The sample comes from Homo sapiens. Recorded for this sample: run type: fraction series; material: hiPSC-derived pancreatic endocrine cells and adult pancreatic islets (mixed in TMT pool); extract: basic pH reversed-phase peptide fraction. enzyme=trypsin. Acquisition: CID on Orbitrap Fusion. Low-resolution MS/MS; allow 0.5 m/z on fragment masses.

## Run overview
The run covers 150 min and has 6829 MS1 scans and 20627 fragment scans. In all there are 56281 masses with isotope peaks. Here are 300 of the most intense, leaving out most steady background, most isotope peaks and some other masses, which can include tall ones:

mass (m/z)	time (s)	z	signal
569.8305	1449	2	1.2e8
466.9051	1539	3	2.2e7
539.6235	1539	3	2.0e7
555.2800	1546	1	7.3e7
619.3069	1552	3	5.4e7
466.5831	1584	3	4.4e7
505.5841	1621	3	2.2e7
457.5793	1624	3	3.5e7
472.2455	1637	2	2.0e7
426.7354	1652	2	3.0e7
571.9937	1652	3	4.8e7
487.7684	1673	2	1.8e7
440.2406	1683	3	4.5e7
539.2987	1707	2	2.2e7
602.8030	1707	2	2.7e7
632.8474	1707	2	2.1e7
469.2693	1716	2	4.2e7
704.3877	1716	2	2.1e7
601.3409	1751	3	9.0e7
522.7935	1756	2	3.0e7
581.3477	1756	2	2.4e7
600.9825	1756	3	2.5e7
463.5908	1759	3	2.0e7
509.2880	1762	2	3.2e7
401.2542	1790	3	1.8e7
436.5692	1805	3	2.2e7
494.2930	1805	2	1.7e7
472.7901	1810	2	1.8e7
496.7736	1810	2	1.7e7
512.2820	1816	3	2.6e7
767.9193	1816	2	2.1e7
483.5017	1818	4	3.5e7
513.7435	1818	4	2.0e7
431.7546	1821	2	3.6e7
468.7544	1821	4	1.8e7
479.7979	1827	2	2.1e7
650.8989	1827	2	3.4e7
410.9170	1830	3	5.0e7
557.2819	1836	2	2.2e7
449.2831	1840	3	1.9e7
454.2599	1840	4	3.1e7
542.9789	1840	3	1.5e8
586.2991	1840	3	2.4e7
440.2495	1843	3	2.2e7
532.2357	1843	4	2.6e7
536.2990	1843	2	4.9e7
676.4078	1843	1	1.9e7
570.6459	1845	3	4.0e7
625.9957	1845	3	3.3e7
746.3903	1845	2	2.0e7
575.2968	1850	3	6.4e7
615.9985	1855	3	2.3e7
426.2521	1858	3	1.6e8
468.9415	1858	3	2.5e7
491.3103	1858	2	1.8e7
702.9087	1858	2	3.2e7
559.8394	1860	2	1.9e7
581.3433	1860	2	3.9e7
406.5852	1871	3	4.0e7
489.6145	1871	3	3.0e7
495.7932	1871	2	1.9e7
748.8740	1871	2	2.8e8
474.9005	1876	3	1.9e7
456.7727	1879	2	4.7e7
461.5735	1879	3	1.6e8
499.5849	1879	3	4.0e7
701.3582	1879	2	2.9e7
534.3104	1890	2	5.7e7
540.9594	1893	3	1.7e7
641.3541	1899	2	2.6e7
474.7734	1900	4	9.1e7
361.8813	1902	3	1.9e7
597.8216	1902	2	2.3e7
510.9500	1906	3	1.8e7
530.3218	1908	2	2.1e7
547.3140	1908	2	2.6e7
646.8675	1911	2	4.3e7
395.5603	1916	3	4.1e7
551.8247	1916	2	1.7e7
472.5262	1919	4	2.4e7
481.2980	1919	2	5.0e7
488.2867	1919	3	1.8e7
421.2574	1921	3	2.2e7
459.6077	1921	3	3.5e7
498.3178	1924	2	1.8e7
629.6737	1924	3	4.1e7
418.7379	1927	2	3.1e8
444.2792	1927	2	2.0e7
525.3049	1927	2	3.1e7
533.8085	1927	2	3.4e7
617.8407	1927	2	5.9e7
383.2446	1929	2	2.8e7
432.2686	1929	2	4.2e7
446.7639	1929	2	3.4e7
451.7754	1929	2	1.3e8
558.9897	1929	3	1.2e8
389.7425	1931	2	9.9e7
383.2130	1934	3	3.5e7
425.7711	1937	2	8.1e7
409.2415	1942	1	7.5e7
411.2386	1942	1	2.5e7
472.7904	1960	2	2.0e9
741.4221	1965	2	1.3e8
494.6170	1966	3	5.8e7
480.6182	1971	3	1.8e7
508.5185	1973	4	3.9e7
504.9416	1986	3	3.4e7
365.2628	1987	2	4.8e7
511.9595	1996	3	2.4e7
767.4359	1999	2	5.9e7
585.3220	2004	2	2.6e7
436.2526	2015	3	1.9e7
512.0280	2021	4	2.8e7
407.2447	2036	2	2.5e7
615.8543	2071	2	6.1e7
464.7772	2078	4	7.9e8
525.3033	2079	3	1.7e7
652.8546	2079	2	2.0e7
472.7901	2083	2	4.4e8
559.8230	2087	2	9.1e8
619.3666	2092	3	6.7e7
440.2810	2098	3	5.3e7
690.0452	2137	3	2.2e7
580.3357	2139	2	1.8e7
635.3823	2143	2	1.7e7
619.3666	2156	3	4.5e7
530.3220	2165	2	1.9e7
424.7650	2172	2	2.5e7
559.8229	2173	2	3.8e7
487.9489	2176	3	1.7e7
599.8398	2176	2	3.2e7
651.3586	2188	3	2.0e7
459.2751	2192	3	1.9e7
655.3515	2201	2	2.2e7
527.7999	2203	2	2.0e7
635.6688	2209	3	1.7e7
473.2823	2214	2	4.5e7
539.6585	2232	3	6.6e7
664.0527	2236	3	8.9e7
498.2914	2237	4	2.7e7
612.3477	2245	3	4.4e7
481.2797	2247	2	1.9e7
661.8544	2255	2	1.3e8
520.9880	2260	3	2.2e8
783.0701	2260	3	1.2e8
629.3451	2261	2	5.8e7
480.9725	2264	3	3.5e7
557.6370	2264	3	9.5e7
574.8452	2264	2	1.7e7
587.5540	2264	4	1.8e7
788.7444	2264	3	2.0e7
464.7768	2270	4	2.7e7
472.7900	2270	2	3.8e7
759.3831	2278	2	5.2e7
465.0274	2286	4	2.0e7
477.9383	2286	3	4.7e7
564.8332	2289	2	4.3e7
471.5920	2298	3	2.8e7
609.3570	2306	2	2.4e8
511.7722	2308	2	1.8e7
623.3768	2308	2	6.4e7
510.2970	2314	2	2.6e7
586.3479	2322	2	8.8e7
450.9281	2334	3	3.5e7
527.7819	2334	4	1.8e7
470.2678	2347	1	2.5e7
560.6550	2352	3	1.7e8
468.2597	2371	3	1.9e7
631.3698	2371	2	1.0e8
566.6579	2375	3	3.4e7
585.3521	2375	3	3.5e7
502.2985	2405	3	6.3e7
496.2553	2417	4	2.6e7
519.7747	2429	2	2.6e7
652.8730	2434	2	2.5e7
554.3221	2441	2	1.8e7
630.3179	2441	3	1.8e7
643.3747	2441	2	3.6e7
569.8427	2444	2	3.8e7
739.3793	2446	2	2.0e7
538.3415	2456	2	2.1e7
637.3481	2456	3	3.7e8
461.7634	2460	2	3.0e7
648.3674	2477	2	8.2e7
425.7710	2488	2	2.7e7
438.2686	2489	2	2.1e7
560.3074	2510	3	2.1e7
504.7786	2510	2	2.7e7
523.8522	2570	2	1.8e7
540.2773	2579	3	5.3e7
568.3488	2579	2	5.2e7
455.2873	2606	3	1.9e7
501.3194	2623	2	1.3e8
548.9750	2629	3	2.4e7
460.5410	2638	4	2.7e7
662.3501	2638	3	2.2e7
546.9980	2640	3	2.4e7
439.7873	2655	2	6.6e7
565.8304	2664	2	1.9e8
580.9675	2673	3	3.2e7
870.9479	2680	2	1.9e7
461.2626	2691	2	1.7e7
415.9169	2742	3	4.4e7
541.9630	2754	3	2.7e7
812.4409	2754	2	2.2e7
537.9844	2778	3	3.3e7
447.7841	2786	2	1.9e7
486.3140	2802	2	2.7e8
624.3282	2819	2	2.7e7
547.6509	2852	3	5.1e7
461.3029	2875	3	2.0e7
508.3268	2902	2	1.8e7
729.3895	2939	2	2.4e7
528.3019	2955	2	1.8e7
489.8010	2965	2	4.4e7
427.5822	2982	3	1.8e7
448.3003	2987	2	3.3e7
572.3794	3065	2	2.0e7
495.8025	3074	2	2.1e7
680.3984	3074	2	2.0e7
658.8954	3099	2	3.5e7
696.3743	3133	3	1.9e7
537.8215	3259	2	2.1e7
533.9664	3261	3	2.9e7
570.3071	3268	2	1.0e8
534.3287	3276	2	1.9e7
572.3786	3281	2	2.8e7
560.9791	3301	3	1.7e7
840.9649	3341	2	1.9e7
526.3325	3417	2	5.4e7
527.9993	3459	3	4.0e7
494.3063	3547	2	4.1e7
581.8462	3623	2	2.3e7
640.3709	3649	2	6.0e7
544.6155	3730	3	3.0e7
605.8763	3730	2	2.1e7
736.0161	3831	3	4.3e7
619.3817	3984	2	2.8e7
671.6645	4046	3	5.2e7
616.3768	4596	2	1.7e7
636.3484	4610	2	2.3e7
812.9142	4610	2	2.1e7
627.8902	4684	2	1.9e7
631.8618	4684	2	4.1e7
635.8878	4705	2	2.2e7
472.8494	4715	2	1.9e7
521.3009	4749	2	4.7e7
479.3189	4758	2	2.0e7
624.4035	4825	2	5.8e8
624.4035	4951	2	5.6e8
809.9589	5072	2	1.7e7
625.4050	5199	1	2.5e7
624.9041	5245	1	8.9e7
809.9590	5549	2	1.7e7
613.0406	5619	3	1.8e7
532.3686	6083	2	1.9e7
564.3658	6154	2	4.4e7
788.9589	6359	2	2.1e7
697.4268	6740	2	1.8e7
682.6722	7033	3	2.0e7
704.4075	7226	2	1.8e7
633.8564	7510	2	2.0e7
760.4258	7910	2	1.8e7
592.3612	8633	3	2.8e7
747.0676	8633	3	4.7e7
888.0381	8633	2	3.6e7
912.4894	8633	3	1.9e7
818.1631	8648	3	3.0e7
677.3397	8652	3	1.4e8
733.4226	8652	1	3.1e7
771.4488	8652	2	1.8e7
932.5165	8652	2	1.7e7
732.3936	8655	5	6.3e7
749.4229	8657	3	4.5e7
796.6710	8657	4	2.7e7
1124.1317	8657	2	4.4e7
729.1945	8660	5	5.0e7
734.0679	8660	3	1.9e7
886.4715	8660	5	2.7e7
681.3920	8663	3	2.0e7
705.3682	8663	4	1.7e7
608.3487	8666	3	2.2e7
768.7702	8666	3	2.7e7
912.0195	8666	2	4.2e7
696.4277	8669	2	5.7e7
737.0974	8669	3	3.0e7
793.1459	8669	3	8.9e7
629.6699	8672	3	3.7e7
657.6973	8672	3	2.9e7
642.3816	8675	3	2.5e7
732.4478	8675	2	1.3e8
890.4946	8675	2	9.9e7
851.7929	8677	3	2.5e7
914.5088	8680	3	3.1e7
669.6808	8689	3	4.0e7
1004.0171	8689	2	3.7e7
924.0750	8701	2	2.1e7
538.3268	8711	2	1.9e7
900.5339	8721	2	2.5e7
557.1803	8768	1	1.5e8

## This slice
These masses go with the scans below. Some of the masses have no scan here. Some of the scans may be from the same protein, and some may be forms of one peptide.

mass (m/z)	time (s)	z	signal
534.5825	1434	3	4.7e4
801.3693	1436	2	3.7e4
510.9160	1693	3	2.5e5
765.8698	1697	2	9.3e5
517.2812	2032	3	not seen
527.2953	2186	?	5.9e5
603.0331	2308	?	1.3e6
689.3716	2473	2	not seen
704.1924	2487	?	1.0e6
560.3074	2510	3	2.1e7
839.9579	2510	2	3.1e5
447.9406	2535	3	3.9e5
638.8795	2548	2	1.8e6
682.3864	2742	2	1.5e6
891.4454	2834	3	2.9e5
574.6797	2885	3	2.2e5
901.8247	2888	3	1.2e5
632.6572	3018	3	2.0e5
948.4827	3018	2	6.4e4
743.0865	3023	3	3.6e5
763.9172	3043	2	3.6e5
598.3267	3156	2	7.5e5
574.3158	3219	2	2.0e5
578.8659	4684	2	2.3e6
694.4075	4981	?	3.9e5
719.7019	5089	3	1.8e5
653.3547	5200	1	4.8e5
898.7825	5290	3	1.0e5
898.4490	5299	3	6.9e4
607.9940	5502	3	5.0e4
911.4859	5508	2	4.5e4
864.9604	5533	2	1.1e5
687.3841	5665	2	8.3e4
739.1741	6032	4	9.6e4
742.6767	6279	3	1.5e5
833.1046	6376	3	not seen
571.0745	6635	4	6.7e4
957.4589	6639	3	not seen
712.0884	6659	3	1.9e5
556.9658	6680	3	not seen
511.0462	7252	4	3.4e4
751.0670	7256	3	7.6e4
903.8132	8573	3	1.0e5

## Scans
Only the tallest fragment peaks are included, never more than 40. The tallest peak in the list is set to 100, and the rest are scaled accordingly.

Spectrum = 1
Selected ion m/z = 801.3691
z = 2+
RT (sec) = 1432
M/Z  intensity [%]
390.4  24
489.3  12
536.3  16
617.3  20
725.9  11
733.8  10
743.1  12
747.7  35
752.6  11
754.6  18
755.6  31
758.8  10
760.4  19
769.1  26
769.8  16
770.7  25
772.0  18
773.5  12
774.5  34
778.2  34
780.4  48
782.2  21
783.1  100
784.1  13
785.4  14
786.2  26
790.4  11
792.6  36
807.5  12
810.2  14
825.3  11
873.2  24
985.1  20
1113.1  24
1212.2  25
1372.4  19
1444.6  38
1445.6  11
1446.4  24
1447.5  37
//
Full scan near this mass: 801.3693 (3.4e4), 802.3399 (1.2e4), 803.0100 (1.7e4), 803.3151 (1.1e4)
What each peak is:
- b2, 489.3
- y2, 536.3
- b3, 617.3
- p-H2O^2+, 792.6
- y4, 825.3
- y5, 985.1
- y7, 1212.2
Proposed peptide: [TMT6plex]-C[Carbamidomethyl]VQC[Carbamidomethyl]C[Carbamidomethyl]EC[Carbamidomethyl]K[TMT6plex], 0.99
Source protein: LIM/homeobox protein Lhx1 (LHX1, P48742) (or a close relative)

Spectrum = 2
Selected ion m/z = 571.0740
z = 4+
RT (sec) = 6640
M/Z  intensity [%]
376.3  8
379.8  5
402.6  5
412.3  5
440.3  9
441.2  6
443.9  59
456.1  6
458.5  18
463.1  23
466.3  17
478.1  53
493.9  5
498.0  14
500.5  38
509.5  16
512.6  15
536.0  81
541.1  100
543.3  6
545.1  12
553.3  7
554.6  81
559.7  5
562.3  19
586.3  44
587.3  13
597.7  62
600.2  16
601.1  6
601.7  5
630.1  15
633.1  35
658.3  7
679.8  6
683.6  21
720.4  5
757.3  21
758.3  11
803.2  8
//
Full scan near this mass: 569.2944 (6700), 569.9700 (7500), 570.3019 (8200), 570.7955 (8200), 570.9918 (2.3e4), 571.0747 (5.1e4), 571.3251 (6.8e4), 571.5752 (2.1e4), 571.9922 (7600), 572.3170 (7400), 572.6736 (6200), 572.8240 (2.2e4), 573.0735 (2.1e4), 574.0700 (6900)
What each peak is:
- y5^2+, 412.3
- y6^2+, 463.1
- y4, 466.3
- b7^2+, 509.5
- y7^2+, 512.6
- b8-H2O^2+, 536.0
- y8^2+, 541.1
- b8^2+, 545.1
- y9^2+, 597.7
- b10^2+, 630.1
- y10^2+, 633.1
- y11^2+, 683.6
- b5, 803.2
Proposed peptide: [TMT6plex]-MTPEDLTAIGVTK[TMT6plex]PGHR, 0.99
Source protein: Caskin-1 (CASKIN1, Q8WXD9) (or a close relative)

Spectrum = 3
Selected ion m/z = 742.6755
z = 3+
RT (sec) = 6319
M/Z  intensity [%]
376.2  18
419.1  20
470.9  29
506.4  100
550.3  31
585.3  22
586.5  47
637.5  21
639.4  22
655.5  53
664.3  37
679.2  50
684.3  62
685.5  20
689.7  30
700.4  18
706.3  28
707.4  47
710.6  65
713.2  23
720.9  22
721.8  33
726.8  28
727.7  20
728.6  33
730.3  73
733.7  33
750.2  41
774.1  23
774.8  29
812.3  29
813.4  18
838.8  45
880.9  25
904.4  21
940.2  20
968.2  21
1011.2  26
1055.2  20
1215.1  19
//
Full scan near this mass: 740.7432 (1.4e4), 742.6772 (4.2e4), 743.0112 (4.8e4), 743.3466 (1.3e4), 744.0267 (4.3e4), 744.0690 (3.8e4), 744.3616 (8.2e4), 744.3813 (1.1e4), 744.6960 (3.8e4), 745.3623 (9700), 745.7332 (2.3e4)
What each peak is:
- y3, 419.1
- b6^2+, 470.9
- y4, 550.3
- b3, 585.3
- b8^2+, 586.5
- b10-H2O^2+, 664.3
- y5, 679.2
- b4, 684.3
- y12^2+, 707.4
- y6, 750.2
- b12^2+, 774.8
- b5 or y14-H2O^2+, 812.3
- b13^2+, 838.8
- b14^2+, 904.4
- b6, 940.2
- y8, 968.2
- y9, 1055.2
- y10, 1215.1
Proposed peptide: [TMT6plex]-QNLVQQAC[Carbamidomethyl]SSMAEMDER, 0.99
Source protein: E3 ubiquitin-protein ligase LRSAM1 (LRSAM1, Q6UWE0)

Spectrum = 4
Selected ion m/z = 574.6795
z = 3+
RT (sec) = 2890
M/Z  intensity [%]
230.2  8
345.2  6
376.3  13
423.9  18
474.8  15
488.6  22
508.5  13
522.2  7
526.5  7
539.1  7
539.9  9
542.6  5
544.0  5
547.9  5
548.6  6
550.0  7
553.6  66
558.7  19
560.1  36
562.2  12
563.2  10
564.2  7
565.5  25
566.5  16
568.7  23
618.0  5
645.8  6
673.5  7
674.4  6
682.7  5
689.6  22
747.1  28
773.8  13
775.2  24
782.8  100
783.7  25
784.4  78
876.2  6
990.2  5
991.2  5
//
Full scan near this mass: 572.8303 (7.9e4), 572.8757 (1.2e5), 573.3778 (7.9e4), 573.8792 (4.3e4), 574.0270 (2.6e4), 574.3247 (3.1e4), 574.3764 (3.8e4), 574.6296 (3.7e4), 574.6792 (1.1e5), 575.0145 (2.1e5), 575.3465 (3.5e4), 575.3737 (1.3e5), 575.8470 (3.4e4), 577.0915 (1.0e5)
What each peak is:
- b1, 345.2
- y1, 376.3
- y3^2+, 423.9
- y4^2+, 488.6
- y5-H2O^2+, 544.0
- p-H2O^3+, 568.7
- y7^2+, 645.8
- y8^2+, 689.6
Proposed peptide: [TMT6plex]-DSSVEELK[TMT6plex]K[TMT6plex], 0.99
Source protein: RNA polymerase II-associated protein 3 (RPAP3, Q9H6T3)

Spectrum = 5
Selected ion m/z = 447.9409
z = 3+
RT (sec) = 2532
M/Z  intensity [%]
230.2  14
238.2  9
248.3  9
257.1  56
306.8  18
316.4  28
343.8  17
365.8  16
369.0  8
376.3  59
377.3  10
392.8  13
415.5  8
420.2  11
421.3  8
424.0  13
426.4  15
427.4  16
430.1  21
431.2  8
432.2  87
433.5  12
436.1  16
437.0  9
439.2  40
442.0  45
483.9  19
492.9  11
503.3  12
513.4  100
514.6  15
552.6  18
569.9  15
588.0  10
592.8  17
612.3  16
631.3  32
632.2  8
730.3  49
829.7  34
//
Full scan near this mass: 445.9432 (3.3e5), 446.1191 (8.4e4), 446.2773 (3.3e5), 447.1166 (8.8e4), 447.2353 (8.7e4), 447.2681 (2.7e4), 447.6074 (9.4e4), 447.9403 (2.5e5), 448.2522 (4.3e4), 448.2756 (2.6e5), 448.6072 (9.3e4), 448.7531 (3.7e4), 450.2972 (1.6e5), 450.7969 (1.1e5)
What each peak is:
- y2^2+, 257.1
- y3^2+, 306.8
- b4^2+, 365.8
- y1, 376.3
- y1 M+1, 377.3
- b5^2+, 415.5
- y5^2+, 420.2
- p-H2O^3+, 442.0
- b6^2+, 483.9
- b2, 503.3
- y2, 513.4
- y3, 612.3
- b3, 631.3
- b3 M+1, 632.2
- b4, 730.3
Proposed peptide: [TMT6plex]-C[Carbamidomethyl]IQVVHK[TMT6plex], 0.99
Source protein: Armadillo-like helical domain-containing protein 3 (ARMH3, Q5T2E6)

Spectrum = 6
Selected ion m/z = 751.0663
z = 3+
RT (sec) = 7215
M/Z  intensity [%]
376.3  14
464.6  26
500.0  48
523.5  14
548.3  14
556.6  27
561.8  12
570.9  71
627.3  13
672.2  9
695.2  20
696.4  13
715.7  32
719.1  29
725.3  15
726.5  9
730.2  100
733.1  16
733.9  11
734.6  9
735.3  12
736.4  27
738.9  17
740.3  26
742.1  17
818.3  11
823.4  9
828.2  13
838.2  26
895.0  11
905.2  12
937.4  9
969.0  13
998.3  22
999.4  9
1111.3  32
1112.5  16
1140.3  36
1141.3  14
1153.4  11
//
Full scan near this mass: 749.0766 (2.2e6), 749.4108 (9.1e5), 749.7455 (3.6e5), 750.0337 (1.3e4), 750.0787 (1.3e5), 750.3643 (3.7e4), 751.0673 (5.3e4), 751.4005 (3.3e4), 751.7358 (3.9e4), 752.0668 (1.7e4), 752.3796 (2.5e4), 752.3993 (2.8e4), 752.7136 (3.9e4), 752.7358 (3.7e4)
What each peak is:
- y6-H2O or b8^2+, 500.0
- y14^2+, 570.9
- y15^2+, 627.3
- y8, 672.2
- b6, 828.2
- b8, 998.3
- b8 M+1, 999.4
- b9, 1111.3
- b9 M+1, 1112.5
- y14, 1140.3
- y14 M+1, 1141.3
Proposed peptide: [TMT6plex]-LLGEEGVALPAN[Deamidated]GAGGPGGASAR, 0.35
Source protein: Solute carrier family 12 member 9 (SLC12A9, Q9BXP2), if the peptide is right

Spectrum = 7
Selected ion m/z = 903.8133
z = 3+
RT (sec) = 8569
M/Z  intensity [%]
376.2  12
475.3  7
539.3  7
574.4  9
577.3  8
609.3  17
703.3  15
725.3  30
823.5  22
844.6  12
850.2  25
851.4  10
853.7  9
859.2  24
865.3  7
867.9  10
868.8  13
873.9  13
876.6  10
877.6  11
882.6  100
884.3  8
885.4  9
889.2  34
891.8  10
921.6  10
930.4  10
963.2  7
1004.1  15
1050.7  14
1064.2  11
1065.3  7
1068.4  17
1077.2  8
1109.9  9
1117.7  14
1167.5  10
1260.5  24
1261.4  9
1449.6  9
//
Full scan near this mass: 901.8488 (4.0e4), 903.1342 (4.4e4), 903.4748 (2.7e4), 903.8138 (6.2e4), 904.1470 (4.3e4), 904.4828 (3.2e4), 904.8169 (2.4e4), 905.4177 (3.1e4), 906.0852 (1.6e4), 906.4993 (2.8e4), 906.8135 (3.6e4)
What each peak is:
- y1, 376.2
- y2, 475.3
- b8^2+, 539.3
- y3, 574.4
- b4, 609.3
- y4, 703.3
- b12^2+, 725.3
- b14^2+, 823.5
- y5, 850.2
- y5 M+1, 851.4
- b15^2+, 873.9
- b16-H2O^2+, 921.6
- b16^2+, 930.4
- y6, 963.2
- b17^2+, 1004.1
- y17^2+, 1050.7
- b18^2+, 1068.4
- b8, 1077.2
- b20^2+, 1167.5
- y9, 1260.5
- y9 M+1, 1261.4
- b12, 1449.6
Proposed peptide: [TMT6plex]-ANGHPQQN[Deamidated]GEGEPVTLFEVVK[TMT6plex], 0.95
Source protein: Cohesin subunit SA-1 (STAG1, Q8WVM7)

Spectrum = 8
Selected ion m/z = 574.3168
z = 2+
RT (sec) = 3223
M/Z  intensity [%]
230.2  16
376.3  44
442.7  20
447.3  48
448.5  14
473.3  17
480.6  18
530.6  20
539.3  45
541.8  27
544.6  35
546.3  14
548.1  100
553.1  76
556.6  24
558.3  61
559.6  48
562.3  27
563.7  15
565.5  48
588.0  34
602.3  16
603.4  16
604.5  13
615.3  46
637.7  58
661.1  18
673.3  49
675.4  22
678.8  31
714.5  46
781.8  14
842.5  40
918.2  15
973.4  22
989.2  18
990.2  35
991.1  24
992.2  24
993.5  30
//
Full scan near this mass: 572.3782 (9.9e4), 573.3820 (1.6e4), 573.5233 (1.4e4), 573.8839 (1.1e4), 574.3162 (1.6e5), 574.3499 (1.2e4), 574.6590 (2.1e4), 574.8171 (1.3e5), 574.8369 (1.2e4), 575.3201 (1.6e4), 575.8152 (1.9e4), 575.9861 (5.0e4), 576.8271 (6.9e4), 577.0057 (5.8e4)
What each peak is:
- b2, 473.3
- p-H2O^2+, 565.5
- b4, 615.3
- y6, 675.4
- b5, 714.5
- b6, 842.5
- b7, 973.4
Proposed peptide: [TMT6plex]-GWAAVQMR, 0.99
Source protein: Trafficking protein particle complex subunit 9 (TRAPPC9, Q96Q05)

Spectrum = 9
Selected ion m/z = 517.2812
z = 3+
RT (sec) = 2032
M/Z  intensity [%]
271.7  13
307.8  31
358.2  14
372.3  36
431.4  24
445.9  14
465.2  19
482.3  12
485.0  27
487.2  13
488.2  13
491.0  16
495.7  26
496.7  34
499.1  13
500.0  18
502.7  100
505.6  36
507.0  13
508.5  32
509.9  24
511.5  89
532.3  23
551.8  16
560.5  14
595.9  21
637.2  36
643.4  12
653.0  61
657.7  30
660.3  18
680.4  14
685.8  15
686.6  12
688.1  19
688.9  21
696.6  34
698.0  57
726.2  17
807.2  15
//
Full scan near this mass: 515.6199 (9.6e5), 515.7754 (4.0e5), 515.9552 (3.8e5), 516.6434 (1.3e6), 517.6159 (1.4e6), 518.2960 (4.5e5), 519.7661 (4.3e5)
What each peak is:
- b3^2+, 307.8
- b4^2+, 372.3
- b5^2+, 445.9
- b2-NH3, 482.3
- b6^2+, 509.9
- p-H2O^3+, 511.5
- y5, 532.3
- b7^2+, 560.5
- b9^2+, 653.0
- y6, 660.3
- y7, 807.2
Proposed peptide: [TMT6plex]-LRDEFQTANAR, 0.99
Source protein: Protein GREB1 (GREB1, Q4ZG55)

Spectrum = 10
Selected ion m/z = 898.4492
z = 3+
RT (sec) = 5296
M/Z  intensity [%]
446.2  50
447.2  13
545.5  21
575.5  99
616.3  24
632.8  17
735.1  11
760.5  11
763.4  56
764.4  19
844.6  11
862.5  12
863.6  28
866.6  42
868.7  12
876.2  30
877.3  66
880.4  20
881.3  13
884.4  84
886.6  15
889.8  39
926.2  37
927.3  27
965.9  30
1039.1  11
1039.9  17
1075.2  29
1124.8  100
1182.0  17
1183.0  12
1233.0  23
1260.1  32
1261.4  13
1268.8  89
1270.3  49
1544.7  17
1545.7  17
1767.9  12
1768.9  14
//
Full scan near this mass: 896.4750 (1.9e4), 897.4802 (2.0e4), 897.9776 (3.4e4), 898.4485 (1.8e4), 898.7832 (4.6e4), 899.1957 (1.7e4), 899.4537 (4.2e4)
What each peak is:
- b2, 446.2
- b2 M+1, 447.2
- y7^2+, 575.5
- b4, 616.3
- y8^2+, 632.8
- y4, 760.5
- b5, 763.4
- b5 M+1, 764.4
- y12^2+, 884.4
- b6, 926.2
- b6 M+1, 927.3
- y13^2+, 965.9
- y14^2+, 1039.9
- y15^2+, 1075.2
- y16^2+, 1124.8
- y17^2+, 1182.0
- b17^2+, 1260.1
- b11, 1544.7
- b11 M+1, 1545.7
- y12, 1767.9
- y12 M+1, 1768.9
Proposed peptide: [TMT6plex]-TDVAFYPNYEDC[Carbamidomethyl]QTVEK[TMT6plex]R, 0.99
Source protein: Trafficking protein particle complex subunit 9 (TRAPPC9, Q96Q05)

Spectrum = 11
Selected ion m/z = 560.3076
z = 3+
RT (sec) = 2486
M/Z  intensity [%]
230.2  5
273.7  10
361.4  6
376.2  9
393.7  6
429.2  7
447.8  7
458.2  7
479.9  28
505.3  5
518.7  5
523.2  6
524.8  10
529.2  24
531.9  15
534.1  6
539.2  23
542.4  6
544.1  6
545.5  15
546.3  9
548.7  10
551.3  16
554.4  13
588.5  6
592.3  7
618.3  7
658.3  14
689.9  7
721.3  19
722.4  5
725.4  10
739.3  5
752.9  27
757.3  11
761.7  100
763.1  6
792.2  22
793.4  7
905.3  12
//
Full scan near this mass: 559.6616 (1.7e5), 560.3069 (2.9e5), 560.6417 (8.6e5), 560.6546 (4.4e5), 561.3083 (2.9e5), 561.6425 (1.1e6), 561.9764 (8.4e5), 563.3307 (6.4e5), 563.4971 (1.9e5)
What each peak is:
- y4^2+, 273.7
- b2, 429.2
- y8^2+, 479.9
- y4-NH3, 529.2
- y9^2+, 544.1
- y4, 546.3
- p-H2O^3+, 554.4
- b3, 592.3
- y5-NH3, 658.3
- y11^2+, 689.9
- b4, 721.3
- b4 M+1, 722.4
- b11^2+, 752.9
- b6, 905.3
Proposed peptide: [TMT6plex]-AQYEALVETNRR, 0.99

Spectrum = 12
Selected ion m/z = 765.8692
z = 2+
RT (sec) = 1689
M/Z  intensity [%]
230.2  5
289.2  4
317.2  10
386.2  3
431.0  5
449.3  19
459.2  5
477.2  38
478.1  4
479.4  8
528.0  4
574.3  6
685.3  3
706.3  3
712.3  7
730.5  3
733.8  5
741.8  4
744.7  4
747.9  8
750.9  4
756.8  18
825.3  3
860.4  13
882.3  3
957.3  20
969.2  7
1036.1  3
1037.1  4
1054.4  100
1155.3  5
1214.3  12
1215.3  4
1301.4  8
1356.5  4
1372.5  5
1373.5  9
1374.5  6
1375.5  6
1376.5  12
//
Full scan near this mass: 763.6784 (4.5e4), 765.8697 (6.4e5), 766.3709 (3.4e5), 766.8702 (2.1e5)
What each peak is:
- a1, 289.2
- b1, 317.2
- a2, 449.3
- b2-H2O, 459.2
- b2, 477.2
- b2 M+1, 478.1
- y10^2+, 479.4
- b3, 574.3
- y7, 706.3
- p-H2O^2+, 756.8
- b6, 825.3
- y9, 860.4
- b7, 882.3
- y10, 957.3
- b8, 969.2
- y11, 1054.4
- y12, 1214.3
- y12 M+1, 1215.3
- b12, 1356.5
Proposed peptide: [TMT6plex]-SC[Carbamidomethyl]PPPGGSWGSGR, 0.99
Source protein: Keratin, type I cytoskeletal 23 (KRT23, Q9C075) (or a close relative), a common contaminant

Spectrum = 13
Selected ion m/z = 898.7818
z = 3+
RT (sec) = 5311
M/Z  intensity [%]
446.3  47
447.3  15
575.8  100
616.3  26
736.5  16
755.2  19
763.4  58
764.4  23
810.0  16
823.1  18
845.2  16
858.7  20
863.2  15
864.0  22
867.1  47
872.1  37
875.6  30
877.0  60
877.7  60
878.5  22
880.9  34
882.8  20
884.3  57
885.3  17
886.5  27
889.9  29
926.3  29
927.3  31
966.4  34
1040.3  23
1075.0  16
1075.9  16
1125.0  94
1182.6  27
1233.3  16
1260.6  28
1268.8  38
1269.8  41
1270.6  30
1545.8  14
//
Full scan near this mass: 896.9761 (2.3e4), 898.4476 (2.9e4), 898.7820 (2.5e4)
What each peak is:
- b2, 446.3
- b2 M+1, 447.3
- b4, 616.3
- b5, 763.4
- b5 M+1, 764.4
- y12^2+, 884.3
- b6, 926.3
- y13^2+, 966.4
- y15^2+, 1075.0
- y16^2+, 1125.0
- b17^2+, 1260.6
Proposed peptide: [TMT6plex]-TDVAFYPNYEDC[Carbamidomethyl]QTVEK[TMT6plex]R isolated at M+1, 0.75
Source protein: Trafficking protein particle complex subunit 9 (TRAPPC9, Q96Q05), if the peptide is right

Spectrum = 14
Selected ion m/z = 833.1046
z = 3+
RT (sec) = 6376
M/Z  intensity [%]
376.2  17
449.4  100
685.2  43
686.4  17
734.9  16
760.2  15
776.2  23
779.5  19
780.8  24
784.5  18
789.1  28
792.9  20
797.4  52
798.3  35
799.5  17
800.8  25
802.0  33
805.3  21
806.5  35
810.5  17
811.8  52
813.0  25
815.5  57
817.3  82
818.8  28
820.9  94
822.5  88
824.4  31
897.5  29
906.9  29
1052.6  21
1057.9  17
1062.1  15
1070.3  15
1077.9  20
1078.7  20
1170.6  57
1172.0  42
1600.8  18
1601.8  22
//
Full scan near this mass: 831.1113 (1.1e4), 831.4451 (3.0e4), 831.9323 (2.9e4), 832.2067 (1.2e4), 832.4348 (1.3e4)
What each peak is:
- y1, 376.2
- y7^2+, 449.4
- b5, 685.2
- b5 M+1, 686.4
- y13^2+, 760.2
- b13^2+, 800.8
- y6-H2O, 822.5
- y7, 897.5
- y15^2+, 906.9
- y9-NH3 or b19-H2O^2+, 1052.6
- y19^2+, 1077.9
- b13, 1600.8
- b13 M+1, 1601.8
Proposed peptide: [TMT6plex]-LGGLDYMYSAQGN[Deamidated]GGGPPRK[TMT6plex], 0.65
Source protein: N-terminal kinase-like protein (SCYL1, Q96KG9), if the peptide is right

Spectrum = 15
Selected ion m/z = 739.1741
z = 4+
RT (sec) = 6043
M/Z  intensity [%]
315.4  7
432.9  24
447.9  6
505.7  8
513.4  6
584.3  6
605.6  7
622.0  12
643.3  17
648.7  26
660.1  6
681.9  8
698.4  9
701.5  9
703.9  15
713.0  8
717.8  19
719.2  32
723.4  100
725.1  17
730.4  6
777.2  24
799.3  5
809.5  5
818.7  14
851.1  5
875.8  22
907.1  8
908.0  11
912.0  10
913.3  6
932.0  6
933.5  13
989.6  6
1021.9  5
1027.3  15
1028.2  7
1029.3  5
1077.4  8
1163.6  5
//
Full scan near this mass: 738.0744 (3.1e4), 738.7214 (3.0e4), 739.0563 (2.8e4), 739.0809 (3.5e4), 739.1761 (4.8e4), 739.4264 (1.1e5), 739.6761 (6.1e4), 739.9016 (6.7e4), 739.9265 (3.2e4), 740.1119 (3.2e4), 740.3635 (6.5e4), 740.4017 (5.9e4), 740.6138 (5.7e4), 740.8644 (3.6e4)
What each peak is:
- y3^2+, 315.4
- b3, 513.4
- y12^3+, 605.6
- y13^3+, 643.3
- y7^2+, 648.7
- b5, 698.4
- b11^2+, 701.5
- y8^2+, 713.0
- y15^3+, 719.2
- y10^2+, 777.2
- b6, 799.3
- y20^3+, 875.8
- y14^2+, 1021.9
Proposed peptide: [TMT6plex]-VLAGQTLDINM[Oxidation]AGEPK[TMT6plex]PDRPK[TMT6plex], 0.99
Source protein: RNA-binding protein Raly (RALY, Q9UKM9)

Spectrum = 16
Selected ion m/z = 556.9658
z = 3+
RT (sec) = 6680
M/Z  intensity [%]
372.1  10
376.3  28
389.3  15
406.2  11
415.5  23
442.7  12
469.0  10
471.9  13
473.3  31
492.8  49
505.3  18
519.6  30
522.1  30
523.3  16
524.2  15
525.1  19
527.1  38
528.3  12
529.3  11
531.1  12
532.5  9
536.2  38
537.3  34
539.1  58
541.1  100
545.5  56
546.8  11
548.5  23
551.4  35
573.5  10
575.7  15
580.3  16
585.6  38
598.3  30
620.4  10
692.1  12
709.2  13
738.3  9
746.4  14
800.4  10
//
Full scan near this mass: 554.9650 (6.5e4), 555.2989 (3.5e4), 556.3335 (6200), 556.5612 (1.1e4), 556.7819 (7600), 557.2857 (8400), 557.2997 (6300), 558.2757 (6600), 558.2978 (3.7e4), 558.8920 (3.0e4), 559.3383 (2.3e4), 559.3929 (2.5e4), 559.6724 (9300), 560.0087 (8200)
What each peak is:
- y1, 376.3
- b5^2+, 415.5
- y2-H2O, 505.3
- b7^2+, 545.5
- y3, 580.3
- y4, 709.2
Proposed peptide: [TMT6plex]-LFDHSMEGFK[TMT6plex], 0.99
Source protein: Proprotein convertase subtilisin/kexin type 5 (PCSK5, Q92824)

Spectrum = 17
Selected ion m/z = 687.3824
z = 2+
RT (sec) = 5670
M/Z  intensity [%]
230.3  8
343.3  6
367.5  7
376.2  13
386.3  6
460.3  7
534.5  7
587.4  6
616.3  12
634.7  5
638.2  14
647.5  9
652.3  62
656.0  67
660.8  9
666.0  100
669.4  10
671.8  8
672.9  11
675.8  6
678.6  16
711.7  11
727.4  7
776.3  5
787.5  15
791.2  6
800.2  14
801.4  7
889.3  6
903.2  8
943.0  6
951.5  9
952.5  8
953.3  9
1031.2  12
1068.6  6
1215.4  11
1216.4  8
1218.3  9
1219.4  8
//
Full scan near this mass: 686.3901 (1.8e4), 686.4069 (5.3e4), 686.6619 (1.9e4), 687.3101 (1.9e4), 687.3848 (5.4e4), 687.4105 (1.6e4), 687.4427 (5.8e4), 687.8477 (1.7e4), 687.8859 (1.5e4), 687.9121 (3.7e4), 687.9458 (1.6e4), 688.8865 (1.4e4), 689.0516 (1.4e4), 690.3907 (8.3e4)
What each peak is:
- y5, 587.4
- b4-H2O, 638.2
- b4, 656.0
- y8, 903.2
- y9, 1031.2
- b8, 1068.6
Proposed peptide: [TMT6plex]-LQGQMPALMR, 0.55
Source protein: Probable ATP-dependent RNA helicase DDX28 (DDX28, Q9NUL7), if the peptide is right

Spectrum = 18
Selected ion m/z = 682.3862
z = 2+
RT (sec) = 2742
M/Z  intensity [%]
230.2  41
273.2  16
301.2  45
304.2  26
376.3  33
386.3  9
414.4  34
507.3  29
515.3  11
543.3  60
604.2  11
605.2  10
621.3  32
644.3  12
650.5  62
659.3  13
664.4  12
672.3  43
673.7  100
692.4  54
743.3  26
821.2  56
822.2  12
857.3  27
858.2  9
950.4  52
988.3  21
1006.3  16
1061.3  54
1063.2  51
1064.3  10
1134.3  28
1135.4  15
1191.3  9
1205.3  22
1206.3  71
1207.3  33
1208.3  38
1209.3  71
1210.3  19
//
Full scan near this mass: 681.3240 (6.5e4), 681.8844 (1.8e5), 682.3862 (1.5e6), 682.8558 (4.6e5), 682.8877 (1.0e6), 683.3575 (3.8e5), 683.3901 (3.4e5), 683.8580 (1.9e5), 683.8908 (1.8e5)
What each peak is:
- a1, 273.2
- b1, 301.2
- y1, 376.3
- a2, 386.3
- b2, 414.4
- y2, 507.3
- a3, 515.3
- b3, 543.3
- y3-NH3, 604.2
- y3, 621.3
- a4, 644.3
- b4, 672.3
- p-H2O^2+, 673.7
- y4, 692.4
- b5, 743.3
- y5, 821.2
- y5 M+1, 822.2
- b6, 857.3
- b6 M+1, 858.2
- y6, 950.4
- b7, 988.3
- y7, 1063.2
- y7 M+1, 1064.3
Proposed peptide: [TMT6plex]-ALEEANMK[TMT6plex], 0.99
Source protein: Keratin, type I cytoskeletal 23 (KRT23, Q9C075) (or a close relative), a common contaminant

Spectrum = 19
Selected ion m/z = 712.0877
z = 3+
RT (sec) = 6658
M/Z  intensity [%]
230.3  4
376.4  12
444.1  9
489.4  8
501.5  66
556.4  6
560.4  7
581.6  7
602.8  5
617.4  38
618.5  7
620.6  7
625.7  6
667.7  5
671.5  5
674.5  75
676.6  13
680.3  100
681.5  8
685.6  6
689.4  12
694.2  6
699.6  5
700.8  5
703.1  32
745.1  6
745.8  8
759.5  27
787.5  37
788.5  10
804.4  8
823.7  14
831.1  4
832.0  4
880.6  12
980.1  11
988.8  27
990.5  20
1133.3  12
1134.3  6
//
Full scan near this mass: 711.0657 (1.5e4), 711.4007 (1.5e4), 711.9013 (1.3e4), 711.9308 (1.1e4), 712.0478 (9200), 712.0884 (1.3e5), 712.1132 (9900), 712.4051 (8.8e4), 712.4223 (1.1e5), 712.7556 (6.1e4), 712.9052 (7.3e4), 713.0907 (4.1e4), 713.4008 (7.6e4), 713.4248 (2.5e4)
What each peak is:
- y1, 376.4
- b4^2+, 444.1
- y2, 489.4
- b5^2+, 501.5
- y3, 560.4
- b6^2+, 581.6
- y4, 617.4
- y4 M+1, 618.5
- y11^2+ or b8^2+, 674.5
- b9^2+, 703.1
- b10^2+ or a3, 759.5
- y6 or b3, 787.5
- b12^2+, 823.7
Proposed peptide: [TMT6plex]-SLK[TMT6plex]VDC[Carbamidomethyl]AN[Deamidated]GIGALK[TMT6plex], 0.70
Source protein: Phosphoacetylglucosamine mutase (PGM3, O95394), if the peptide is right

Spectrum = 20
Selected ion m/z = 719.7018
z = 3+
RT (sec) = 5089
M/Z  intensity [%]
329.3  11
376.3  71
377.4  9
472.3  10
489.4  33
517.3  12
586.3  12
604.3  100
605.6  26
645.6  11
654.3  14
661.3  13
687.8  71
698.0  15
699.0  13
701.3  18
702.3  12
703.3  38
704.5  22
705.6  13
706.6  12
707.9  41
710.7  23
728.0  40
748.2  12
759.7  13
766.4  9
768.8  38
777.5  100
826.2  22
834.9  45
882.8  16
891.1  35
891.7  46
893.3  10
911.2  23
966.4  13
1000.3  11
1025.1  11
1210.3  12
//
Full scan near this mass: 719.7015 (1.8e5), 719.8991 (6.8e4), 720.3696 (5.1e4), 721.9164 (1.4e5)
What each peak is:
- b1, 329.3
- y1, 376.3
- y1 M+1, 377.4
- y2-NH3, 472.3
- y2, 489.4
- b3, 517.3
- y3-H2O, 586.3
- y3, 604.3
- b11-H2O^2+, 654.3
- b5, 661.3
- y4, 703.3
- y4 M+1, 704.5
- b12^2+, 728.0
- b6, 748.2
- b13^2+, 777.5
- b14^2+, 834.9
- b15^2+, 891.7
- b7-H2O, 893.3
- b7, 911.2
Proposed peptide: [TMT6plex]-VGMGSSYNGQDEVDIK[TMT6plex], 0.99
Source protein: Alpha-ketoglutarate-dependent dioxygenase FTO (FTO, Q9C0B1)

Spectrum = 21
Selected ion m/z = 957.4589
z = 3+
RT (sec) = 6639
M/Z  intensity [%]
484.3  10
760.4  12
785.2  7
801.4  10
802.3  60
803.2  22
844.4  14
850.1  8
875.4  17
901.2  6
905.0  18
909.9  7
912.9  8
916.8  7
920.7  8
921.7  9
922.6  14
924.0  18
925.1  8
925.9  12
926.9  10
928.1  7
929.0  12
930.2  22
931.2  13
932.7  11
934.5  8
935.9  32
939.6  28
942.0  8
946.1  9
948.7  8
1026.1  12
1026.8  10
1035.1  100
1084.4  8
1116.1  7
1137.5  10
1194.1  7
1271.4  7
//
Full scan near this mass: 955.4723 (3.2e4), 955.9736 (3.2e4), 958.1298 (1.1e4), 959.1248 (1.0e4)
What each peak is:
- y4, 484.3
- y6, 760.4
- y14^2+, 801.4
- b5, 802.3
- b5 M+1, 803.2
- y7, 875.4
- b16^2+, 930.2
- y19-H2O^2+, 1026.1
- y19^2+, 1035.1
- b8, 1084.4
- b19^2+ or b9-H2O, 1137.5
- b20^2+, 1194.1
- y11, 1271.4
Proposed peptide: [TMT6plex]-LC[Carbamidomethyl]SPDPGQANNSEGSDHDYLPLVR, 0.90
Source protein: von Willebrand factor A domain-containing protein 5B2 (VWA5B2, Q8N398)

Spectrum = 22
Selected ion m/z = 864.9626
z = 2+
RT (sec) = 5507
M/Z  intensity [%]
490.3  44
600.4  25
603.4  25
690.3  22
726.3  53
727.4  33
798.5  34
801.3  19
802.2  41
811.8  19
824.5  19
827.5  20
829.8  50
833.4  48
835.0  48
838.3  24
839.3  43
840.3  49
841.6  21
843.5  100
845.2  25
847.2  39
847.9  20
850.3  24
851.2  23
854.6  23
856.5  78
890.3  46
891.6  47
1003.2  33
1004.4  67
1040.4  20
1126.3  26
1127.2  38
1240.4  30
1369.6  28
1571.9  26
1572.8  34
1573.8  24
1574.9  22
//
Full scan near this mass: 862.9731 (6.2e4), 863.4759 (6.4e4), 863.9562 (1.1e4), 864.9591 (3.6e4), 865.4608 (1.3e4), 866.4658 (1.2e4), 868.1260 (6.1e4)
What each peak is:
- b2, 490.3
- b3, 603.4
- b4, 690.3
- y6, 726.3
- y6 M+1, 727.4
- y7, 839.3
- b6, 890.3
- b7, 1003.2
- y10, 1126.3
Proposed peptide: [TMT6plex]-MEISAELPQTPQR, 0.90
Source protein: E3 ubiquitin-protein ligase UBR1 (UBR1, Q8IWV7)

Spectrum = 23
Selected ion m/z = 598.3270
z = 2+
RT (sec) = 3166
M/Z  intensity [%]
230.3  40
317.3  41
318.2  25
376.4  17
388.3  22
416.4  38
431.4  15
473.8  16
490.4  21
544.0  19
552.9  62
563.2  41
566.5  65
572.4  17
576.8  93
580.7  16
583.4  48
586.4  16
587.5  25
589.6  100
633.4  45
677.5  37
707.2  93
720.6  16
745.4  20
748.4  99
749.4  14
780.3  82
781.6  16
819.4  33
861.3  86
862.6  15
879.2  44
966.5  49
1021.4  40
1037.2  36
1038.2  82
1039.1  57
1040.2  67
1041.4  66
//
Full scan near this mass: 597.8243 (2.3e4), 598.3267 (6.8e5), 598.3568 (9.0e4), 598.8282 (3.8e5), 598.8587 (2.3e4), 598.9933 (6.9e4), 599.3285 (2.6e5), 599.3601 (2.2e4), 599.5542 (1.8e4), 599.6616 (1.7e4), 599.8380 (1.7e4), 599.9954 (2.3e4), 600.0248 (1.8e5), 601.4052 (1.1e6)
What each peak is:
- b1 or y6^2+, 317.3
- a2, 388.3
- b2, 416.4
- b3, 563.2
- p-H2O^2+, 589.6
- y6, 633.4
- b5, 677.5
- b6, 748.4
- b6 M+1, 749.4
- y7, 780.3
- b7, 861.3
- y8, 879.2
- b8, 1021.4
Proposed peptide: [TMT6plex]-SVFGGAIC[Carbamidomethyl]R, 0.99
Source protein: Inositol polyphosphate-4-phosphatase type I A (INPP4A, Q96PE3)

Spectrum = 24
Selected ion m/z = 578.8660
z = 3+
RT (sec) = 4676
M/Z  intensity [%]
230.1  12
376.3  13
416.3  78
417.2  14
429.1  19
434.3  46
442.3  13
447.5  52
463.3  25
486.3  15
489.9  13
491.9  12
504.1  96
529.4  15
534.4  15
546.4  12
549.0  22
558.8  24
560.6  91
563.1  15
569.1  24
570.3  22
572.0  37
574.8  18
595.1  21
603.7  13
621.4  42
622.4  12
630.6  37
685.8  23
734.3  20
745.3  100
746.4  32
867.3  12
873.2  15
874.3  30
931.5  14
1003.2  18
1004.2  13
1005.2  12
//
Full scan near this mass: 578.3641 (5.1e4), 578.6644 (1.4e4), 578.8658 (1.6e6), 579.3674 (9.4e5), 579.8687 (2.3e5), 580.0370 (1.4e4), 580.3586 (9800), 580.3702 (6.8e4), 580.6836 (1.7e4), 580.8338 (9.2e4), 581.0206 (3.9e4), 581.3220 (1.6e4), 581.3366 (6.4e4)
What each peak is: none
Proposed peptide: none found

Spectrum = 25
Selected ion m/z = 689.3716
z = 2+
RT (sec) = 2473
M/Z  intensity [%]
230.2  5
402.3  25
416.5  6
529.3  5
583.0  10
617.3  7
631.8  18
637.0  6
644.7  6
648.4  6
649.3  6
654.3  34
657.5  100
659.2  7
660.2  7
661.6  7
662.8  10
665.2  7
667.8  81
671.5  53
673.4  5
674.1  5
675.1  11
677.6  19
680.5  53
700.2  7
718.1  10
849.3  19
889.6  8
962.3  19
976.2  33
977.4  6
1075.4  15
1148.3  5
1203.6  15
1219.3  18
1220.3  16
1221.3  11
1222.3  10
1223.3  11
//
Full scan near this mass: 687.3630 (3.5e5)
What each peak is:
- b2, 402.3
- y4, 529.3
- b4, 617.3
- y5, 660.2
- p-H2O^2+, 680.5
- b5-H2O, 700.2
- b5, 718.1
- b6, 849.3
- y7, 889.6
- b7, 962.3
- y8, 976.2
- y8 M+1, 977.4
- b8, 1075.4
- b9, 1203.6
Proposed peptide: [TMT6plex]-GDSQTMLLQR, 0.99
Source protein: Serine/threonine-protein kinase LMTK2 (LMTK2, Q8IWU2)

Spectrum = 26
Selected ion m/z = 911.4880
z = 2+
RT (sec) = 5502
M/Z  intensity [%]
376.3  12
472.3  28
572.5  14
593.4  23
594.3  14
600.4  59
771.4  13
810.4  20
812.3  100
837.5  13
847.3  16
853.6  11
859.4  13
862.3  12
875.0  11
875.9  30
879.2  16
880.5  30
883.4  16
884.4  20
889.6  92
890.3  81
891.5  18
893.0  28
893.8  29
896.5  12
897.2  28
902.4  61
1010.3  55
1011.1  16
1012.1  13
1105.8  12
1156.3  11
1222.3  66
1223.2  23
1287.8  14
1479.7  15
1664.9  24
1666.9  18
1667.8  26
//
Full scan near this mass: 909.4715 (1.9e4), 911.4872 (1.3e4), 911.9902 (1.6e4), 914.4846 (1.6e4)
What each peak is:
- y1, 376.3
- b2, 472.3
- b3, 600.4
- y5, 810.4
- b5, 812.3
- y6-H2O, 879.2
- y6, 897.2
- p-H2O^2+, 902.4
- y7, 1010.3
- y7 M+1, 1011.1
- y9, 1222.3
- y9 M+1, 1223.2
- y11, 1479.7
Proposed peptide: [TMT6plex]-LEQPDLSSEMSK[TMT6plex], 0.99
Source protein: General transcription factor 3C polypeptide 2 (GTF3C2, Q8WUA4)

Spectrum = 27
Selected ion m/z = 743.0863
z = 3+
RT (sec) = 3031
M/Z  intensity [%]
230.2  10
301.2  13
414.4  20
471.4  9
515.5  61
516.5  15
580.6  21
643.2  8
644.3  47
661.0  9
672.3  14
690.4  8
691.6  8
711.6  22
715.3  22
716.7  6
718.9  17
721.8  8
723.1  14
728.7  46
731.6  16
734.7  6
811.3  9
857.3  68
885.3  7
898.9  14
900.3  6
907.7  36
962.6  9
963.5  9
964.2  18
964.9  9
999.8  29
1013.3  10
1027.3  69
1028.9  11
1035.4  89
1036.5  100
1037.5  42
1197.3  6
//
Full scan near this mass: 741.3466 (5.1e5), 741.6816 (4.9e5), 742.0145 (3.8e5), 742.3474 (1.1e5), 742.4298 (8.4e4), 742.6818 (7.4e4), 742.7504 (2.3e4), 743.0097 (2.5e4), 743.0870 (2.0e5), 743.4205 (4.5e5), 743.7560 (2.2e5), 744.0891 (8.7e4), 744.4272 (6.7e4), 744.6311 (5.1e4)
What each peak is:
- b1, 301.2
- b2, 414.4
- b3, 515.5
- b3 M+1, 516.5
- y7^2+, 580.6
- y14^3+, 643.2
- b6, 811.3
- y12^2+, 857.3
- y13^2+, 907.7
- b13^2+, 962.6
- y14^2+, 964.2
- b14^2+, 1027.3
Proposed peptide: [TMT6plex]-AITPQAQEELQK[TMT6plex]QER, 0.99
Source protein: A-kinase anchor protein 12 (AKAP12, Q02952)

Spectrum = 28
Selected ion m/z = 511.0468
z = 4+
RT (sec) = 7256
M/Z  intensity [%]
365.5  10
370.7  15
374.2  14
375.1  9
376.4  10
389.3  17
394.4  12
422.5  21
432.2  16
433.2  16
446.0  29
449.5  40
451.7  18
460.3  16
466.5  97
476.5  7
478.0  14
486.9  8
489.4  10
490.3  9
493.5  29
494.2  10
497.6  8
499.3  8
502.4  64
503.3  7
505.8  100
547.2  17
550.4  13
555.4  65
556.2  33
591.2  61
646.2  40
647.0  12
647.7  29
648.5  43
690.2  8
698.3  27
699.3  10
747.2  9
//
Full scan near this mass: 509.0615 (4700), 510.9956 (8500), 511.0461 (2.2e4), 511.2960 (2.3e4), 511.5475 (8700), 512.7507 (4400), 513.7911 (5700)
What each peak is:
- y5^2+, 449.5
- b3, 547.2
- y7^2+, 555.4
- y8^2+, 591.2
- b4, 646.2
Proposed peptide: [TMT6plex]-MEGVTNAVLHEVK[TMT6plex]R, 0.99
Source protein: Alpha-ketoglutarate-dependent dioxygenase FTO (FTO, Q9C0B1)

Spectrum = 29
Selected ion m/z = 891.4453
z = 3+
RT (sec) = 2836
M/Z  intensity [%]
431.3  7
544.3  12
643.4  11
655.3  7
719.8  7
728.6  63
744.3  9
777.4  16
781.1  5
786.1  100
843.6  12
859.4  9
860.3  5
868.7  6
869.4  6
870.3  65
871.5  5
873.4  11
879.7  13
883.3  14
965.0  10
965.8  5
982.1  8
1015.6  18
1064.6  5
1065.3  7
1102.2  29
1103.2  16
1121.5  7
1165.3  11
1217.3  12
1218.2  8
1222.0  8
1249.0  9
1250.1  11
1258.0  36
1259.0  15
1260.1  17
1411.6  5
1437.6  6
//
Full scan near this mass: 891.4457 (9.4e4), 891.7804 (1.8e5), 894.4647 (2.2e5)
What each peak is:
- b2, 431.3
- b3, 544.3
- b4, 643.4
- y12^2+, 728.6
- b5, 744.3
- y6, 781.1
- y13^2+, 786.1
- y14^2+, 843.6
- y17^2+, 965.0
- y8, 982.1
- y18^2+, 1015.6
- y19^2+, 1065.3
- b9, 1102.2
- b9 M+1, 1103.2
- y20^2+, 1121.5
- y21^2+, 1165.3
- b10, 1217.3
- b10 M+1, 1218.2
- y12-H2O, 1437.6
Proposed peptide: [TMT6plex]-NSLVTGGEDDRMSVNSGSSSSK[TMT6plex], 0.99
Source protein: Cohesin subunit SA-1 (STAG1, Q8WVM7)

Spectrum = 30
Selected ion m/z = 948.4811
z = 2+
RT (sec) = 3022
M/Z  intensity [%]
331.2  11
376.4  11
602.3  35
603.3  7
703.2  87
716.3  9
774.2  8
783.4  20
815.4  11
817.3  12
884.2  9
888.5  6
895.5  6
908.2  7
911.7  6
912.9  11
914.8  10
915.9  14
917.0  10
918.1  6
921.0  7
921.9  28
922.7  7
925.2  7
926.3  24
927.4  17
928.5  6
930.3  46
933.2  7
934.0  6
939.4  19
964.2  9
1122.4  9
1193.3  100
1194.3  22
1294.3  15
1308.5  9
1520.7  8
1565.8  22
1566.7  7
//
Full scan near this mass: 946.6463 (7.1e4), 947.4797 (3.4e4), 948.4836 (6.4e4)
What each peak is:
- b1, 331.2
- y1, 376.4
- y3, 602.3
- y3 M+1, 603.3
- b4, 703.2
- b5, 774.2
- y12^2+, 783.4
- y5, 817.3
- p-H2O^2+, 939.4
- y6, 964.2
- y8, 1122.4
- y9, 1193.3
- y9 M+1, 1194.3
- b10, 1294.3
- y10, 1308.5
- b12, 1520.7
- y12, 1565.8
- y12 M+1, 1566.7
Proposed peptide: [TMT6plex]-TPC[Carbamidomethyl]N[Deamidated]AGTFSQPEK[TMT6plex], 0.99
Source protein: Mitotic checkpoint protein BUB3 (BUB3, O43684)

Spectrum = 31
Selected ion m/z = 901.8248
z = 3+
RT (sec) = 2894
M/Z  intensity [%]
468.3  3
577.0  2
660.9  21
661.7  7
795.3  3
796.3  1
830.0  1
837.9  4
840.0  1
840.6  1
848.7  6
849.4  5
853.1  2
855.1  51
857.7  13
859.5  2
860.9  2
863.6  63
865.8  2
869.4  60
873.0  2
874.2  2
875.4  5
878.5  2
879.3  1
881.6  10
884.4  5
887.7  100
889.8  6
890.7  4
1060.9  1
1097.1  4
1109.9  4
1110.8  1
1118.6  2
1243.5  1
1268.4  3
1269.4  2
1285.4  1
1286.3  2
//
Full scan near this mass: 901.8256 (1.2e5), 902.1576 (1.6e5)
What each peak is: none
Proposed peptide: not identified

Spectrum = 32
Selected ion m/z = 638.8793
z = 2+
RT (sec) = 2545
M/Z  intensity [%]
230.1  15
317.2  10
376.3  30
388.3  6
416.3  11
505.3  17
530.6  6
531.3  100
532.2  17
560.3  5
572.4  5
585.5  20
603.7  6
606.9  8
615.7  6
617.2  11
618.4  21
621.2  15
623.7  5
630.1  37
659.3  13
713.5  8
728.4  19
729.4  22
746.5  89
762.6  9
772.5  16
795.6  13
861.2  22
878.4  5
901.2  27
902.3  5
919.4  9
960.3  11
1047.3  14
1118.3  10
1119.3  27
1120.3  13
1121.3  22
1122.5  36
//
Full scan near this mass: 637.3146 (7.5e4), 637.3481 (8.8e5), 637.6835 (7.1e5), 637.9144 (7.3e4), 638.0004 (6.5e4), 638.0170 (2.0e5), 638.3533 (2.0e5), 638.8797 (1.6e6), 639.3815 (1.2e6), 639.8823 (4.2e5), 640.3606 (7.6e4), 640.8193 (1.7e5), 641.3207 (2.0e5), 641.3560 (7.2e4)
What each peak is:
- b1, 317.2
- y1, 376.3
- a2, 388.3
- b2, 416.3
- y2, 505.3
- b3, 531.3
- b3 M+1, 532.2
- y3, 618.4
- p-H2O^2+, 630.1
- b4, 659.3
- y4-H2O, 728.4
- y4-NH3, 729.4
- y4, 746.5
- b5, 772.5
Proposed peptide: [TMT6plex]-SVDQLEK[TMT6plex], 0.99
Source protein: RNA cytidine acetyltransferase (NAT10, Q9H0A0)

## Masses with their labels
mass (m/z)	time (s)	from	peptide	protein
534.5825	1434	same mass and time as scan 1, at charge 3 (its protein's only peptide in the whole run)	[TMT6plex]-C[Carbamidomethyl]VQC[Carbamidomethyl]C[Carbamidomethyl]EC[Carbamidomethyl]K[TMT6plex]	LHX1 (or a close relative) (rests on one peptide)
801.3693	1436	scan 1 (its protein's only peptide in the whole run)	[TMT6plex]-C[Carbamidomethyl]VQC[Carbamidomethyl]C[Carbamidomethyl]EC[Carbamidomethyl]K[TMT6plex]	LHX1 (or a close relative) (rests on one peptide)
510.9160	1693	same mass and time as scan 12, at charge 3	[TMT6plex]-SC[Carbamidomethyl]PPPGGSWGSGR	KRT23 (or a close relative), a contaminant
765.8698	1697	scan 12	[TMT6plex]-SC[Carbamidomethyl]PPPGGSWGSGR	KRT23 (or a close relative), a contaminant
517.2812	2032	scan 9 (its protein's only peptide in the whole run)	[TMT6plex]-LRDEFQTANAR	GREB1 (rests on one peptide)
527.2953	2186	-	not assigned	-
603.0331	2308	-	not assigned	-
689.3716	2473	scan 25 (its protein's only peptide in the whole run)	[TMT6plex]-GDSQTMLLQR	LMTK2 (rests on one peptide)
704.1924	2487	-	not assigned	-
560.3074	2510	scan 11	[TMT6plex]-AQYEALVETNRR	-
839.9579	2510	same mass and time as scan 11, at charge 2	[TMT6plex]-AQYEALVETNRR	-
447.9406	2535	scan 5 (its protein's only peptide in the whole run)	[TMT6plex]-C[Carbamidomethyl]IQVVHK[TMT6plex]	ARMH3 (rests on one peptide)
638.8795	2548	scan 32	[TMT6plex]-SVDQLEK[TMT6plex]	NAT10
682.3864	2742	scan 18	[TMT6plex]-ALEEANMK[TMT6plex]	KRT23 (or a close relative), a contaminant
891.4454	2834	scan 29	[TMT6plex]-NSLVTGGEDDRMSVNSGSSSSK[TMT6plex]	STAG1
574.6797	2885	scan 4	[TMT6plex]-DSSVEELK[TMT6plex]K[TMT6plex]	RPAP3
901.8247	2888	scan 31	not assigned	-
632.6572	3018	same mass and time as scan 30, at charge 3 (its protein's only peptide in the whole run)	[TMT6plex]-TPC[Carbamidomethyl]N[Deamidated]AGTFSQPEK[TMT6plex]	BUB3 (rests on one peptide)
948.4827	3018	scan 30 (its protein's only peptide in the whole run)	[TMT6plex]-TPC[Carbamidomethyl]N[Deamidated]AGTFSQPEK[TMT6plex]	BUB3 (rests on one peptide)
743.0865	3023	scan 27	[TMT6plex]-AITPQAQEELQK[TMT6plex]QER	AKAP12
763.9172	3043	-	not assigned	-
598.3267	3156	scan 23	[TMT6plex]-SVFGGAIC[Carbamidomethyl]R	INPP4A
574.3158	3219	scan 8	[TMT6plex]-GWAAVQMR	TRAPPC9
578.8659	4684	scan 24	not assigned	-
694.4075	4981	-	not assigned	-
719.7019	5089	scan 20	[TMT6plex]-VGMGSSYNGQDEVDIK[TMT6plex]	FTO
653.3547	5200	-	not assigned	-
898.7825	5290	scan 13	[TMT6plex]-TDVAFYPNYEDC[Carbamidomethyl]QTVEK[TMT6plex]R isolated at M+1 (uncertain)	TRAPPC9, if the peptide is right
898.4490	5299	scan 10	[TMT6plex]-TDVAFYPNYEDC[Carbamidomethyl]QTVEK[TMT6plex]R	TRAPPC9
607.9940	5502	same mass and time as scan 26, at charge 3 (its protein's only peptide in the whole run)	[TMT6plex]-LEQPDLSSEMSK[TMT6plex]	GTF3C2 (rests on one peptide)
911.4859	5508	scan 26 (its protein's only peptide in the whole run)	[TMT6plex]-LEQPDLSSEMSK[TMT6plex]	GTF3C2 (rests on one peptide)
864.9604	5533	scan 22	[TMT6plex]-MEISAELPQTPQR	UBR1
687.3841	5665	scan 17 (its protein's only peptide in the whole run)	[TMT6plex]-LQGQMPALMR (uncertain)	DDX28, if the peptide is right (rests on one peptide)
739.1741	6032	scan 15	[TMT6plex]-VLAGQTLDINM[Oxidation]AGEPK[TMT6plex]PDRPK[TMT6plex]	RALY
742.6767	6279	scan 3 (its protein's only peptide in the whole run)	[TMT6plex]-QNLVQQAC[Carbamidomethyl]SSMAEMDER	LRSAM1 (rests on one peptide)
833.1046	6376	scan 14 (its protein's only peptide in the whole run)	[TMT6plex]-LGGLDYMYSAQGN[Deamidated]GGGPPRK[TMT6plex] (uncertain)	SCYL1, if the peptide is right (rests on one peptide)
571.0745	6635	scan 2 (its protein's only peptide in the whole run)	[TMT6plex]-MTPEDLTAIGVTK[TMT6plex]PGHR	CASKIN1 (or a close relative) (rests on one peptide)
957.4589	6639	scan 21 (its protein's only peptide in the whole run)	[TMT6plex]-LC[Carbamidomethyl]SPDPGQANNSEGSDHDYLPLVR	VWA5B2 (rests on one peptide)
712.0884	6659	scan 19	[TMT6plex]-SLK[TMT6plex]VDC[Carbamidomethyl]AN[Deamidated]GIGALK[TMT6plex] (uncertain)	PGM3, if the peptide is right
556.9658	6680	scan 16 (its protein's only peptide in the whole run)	[TMT6plex]-LFDHSMEGFK[TMT6plex]	PCSK5 (rests on one peptide)
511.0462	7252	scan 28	[TMT6plex]-MEGVTNAVLHEVK[TMT6plex]R	FTO
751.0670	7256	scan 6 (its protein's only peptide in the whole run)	[TMT6plex]-LLGEEGVALPAN[Deamidated]GAGGPGGASAR (only a guess)	SLC12A9, if the peptide is right (rests on one peptide)
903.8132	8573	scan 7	[TMT6plex]-ANGHPQQN[Deamidated]GEGEPVTLFEVVK[TMT6plex]	STAG1

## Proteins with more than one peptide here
- Scans 7 and 29: 2 peptides of Cohesin subunit SA-1 (STAG1, Q8WVM7). These scans cover residues 72-92 and 1050-1071 of its 1258 residues.
- Scans 8 and 10: 2 peptides of Trafficking protein particle complex subunit 9 (TRAPPC9, Q96Q05). These scans cover residues 130-147 and 455-462 of its 1148 residues. Scan 13 may belong here too.
- Scans 12 and 18: 2 peptides of Keratin, type I cytoskeletal 23 (KRT23, Q9C075), a common contaminant. These scans cover residues 51-63 and 92-99 of its 422 residues.
- Scans 20 and 28: 2 peptides of Alpha-ketoglutarate-dependent dioxygenase FTO (FTO, Q9C0B1). These scans cover residues 179-194 and 410-423 of its 505 residues.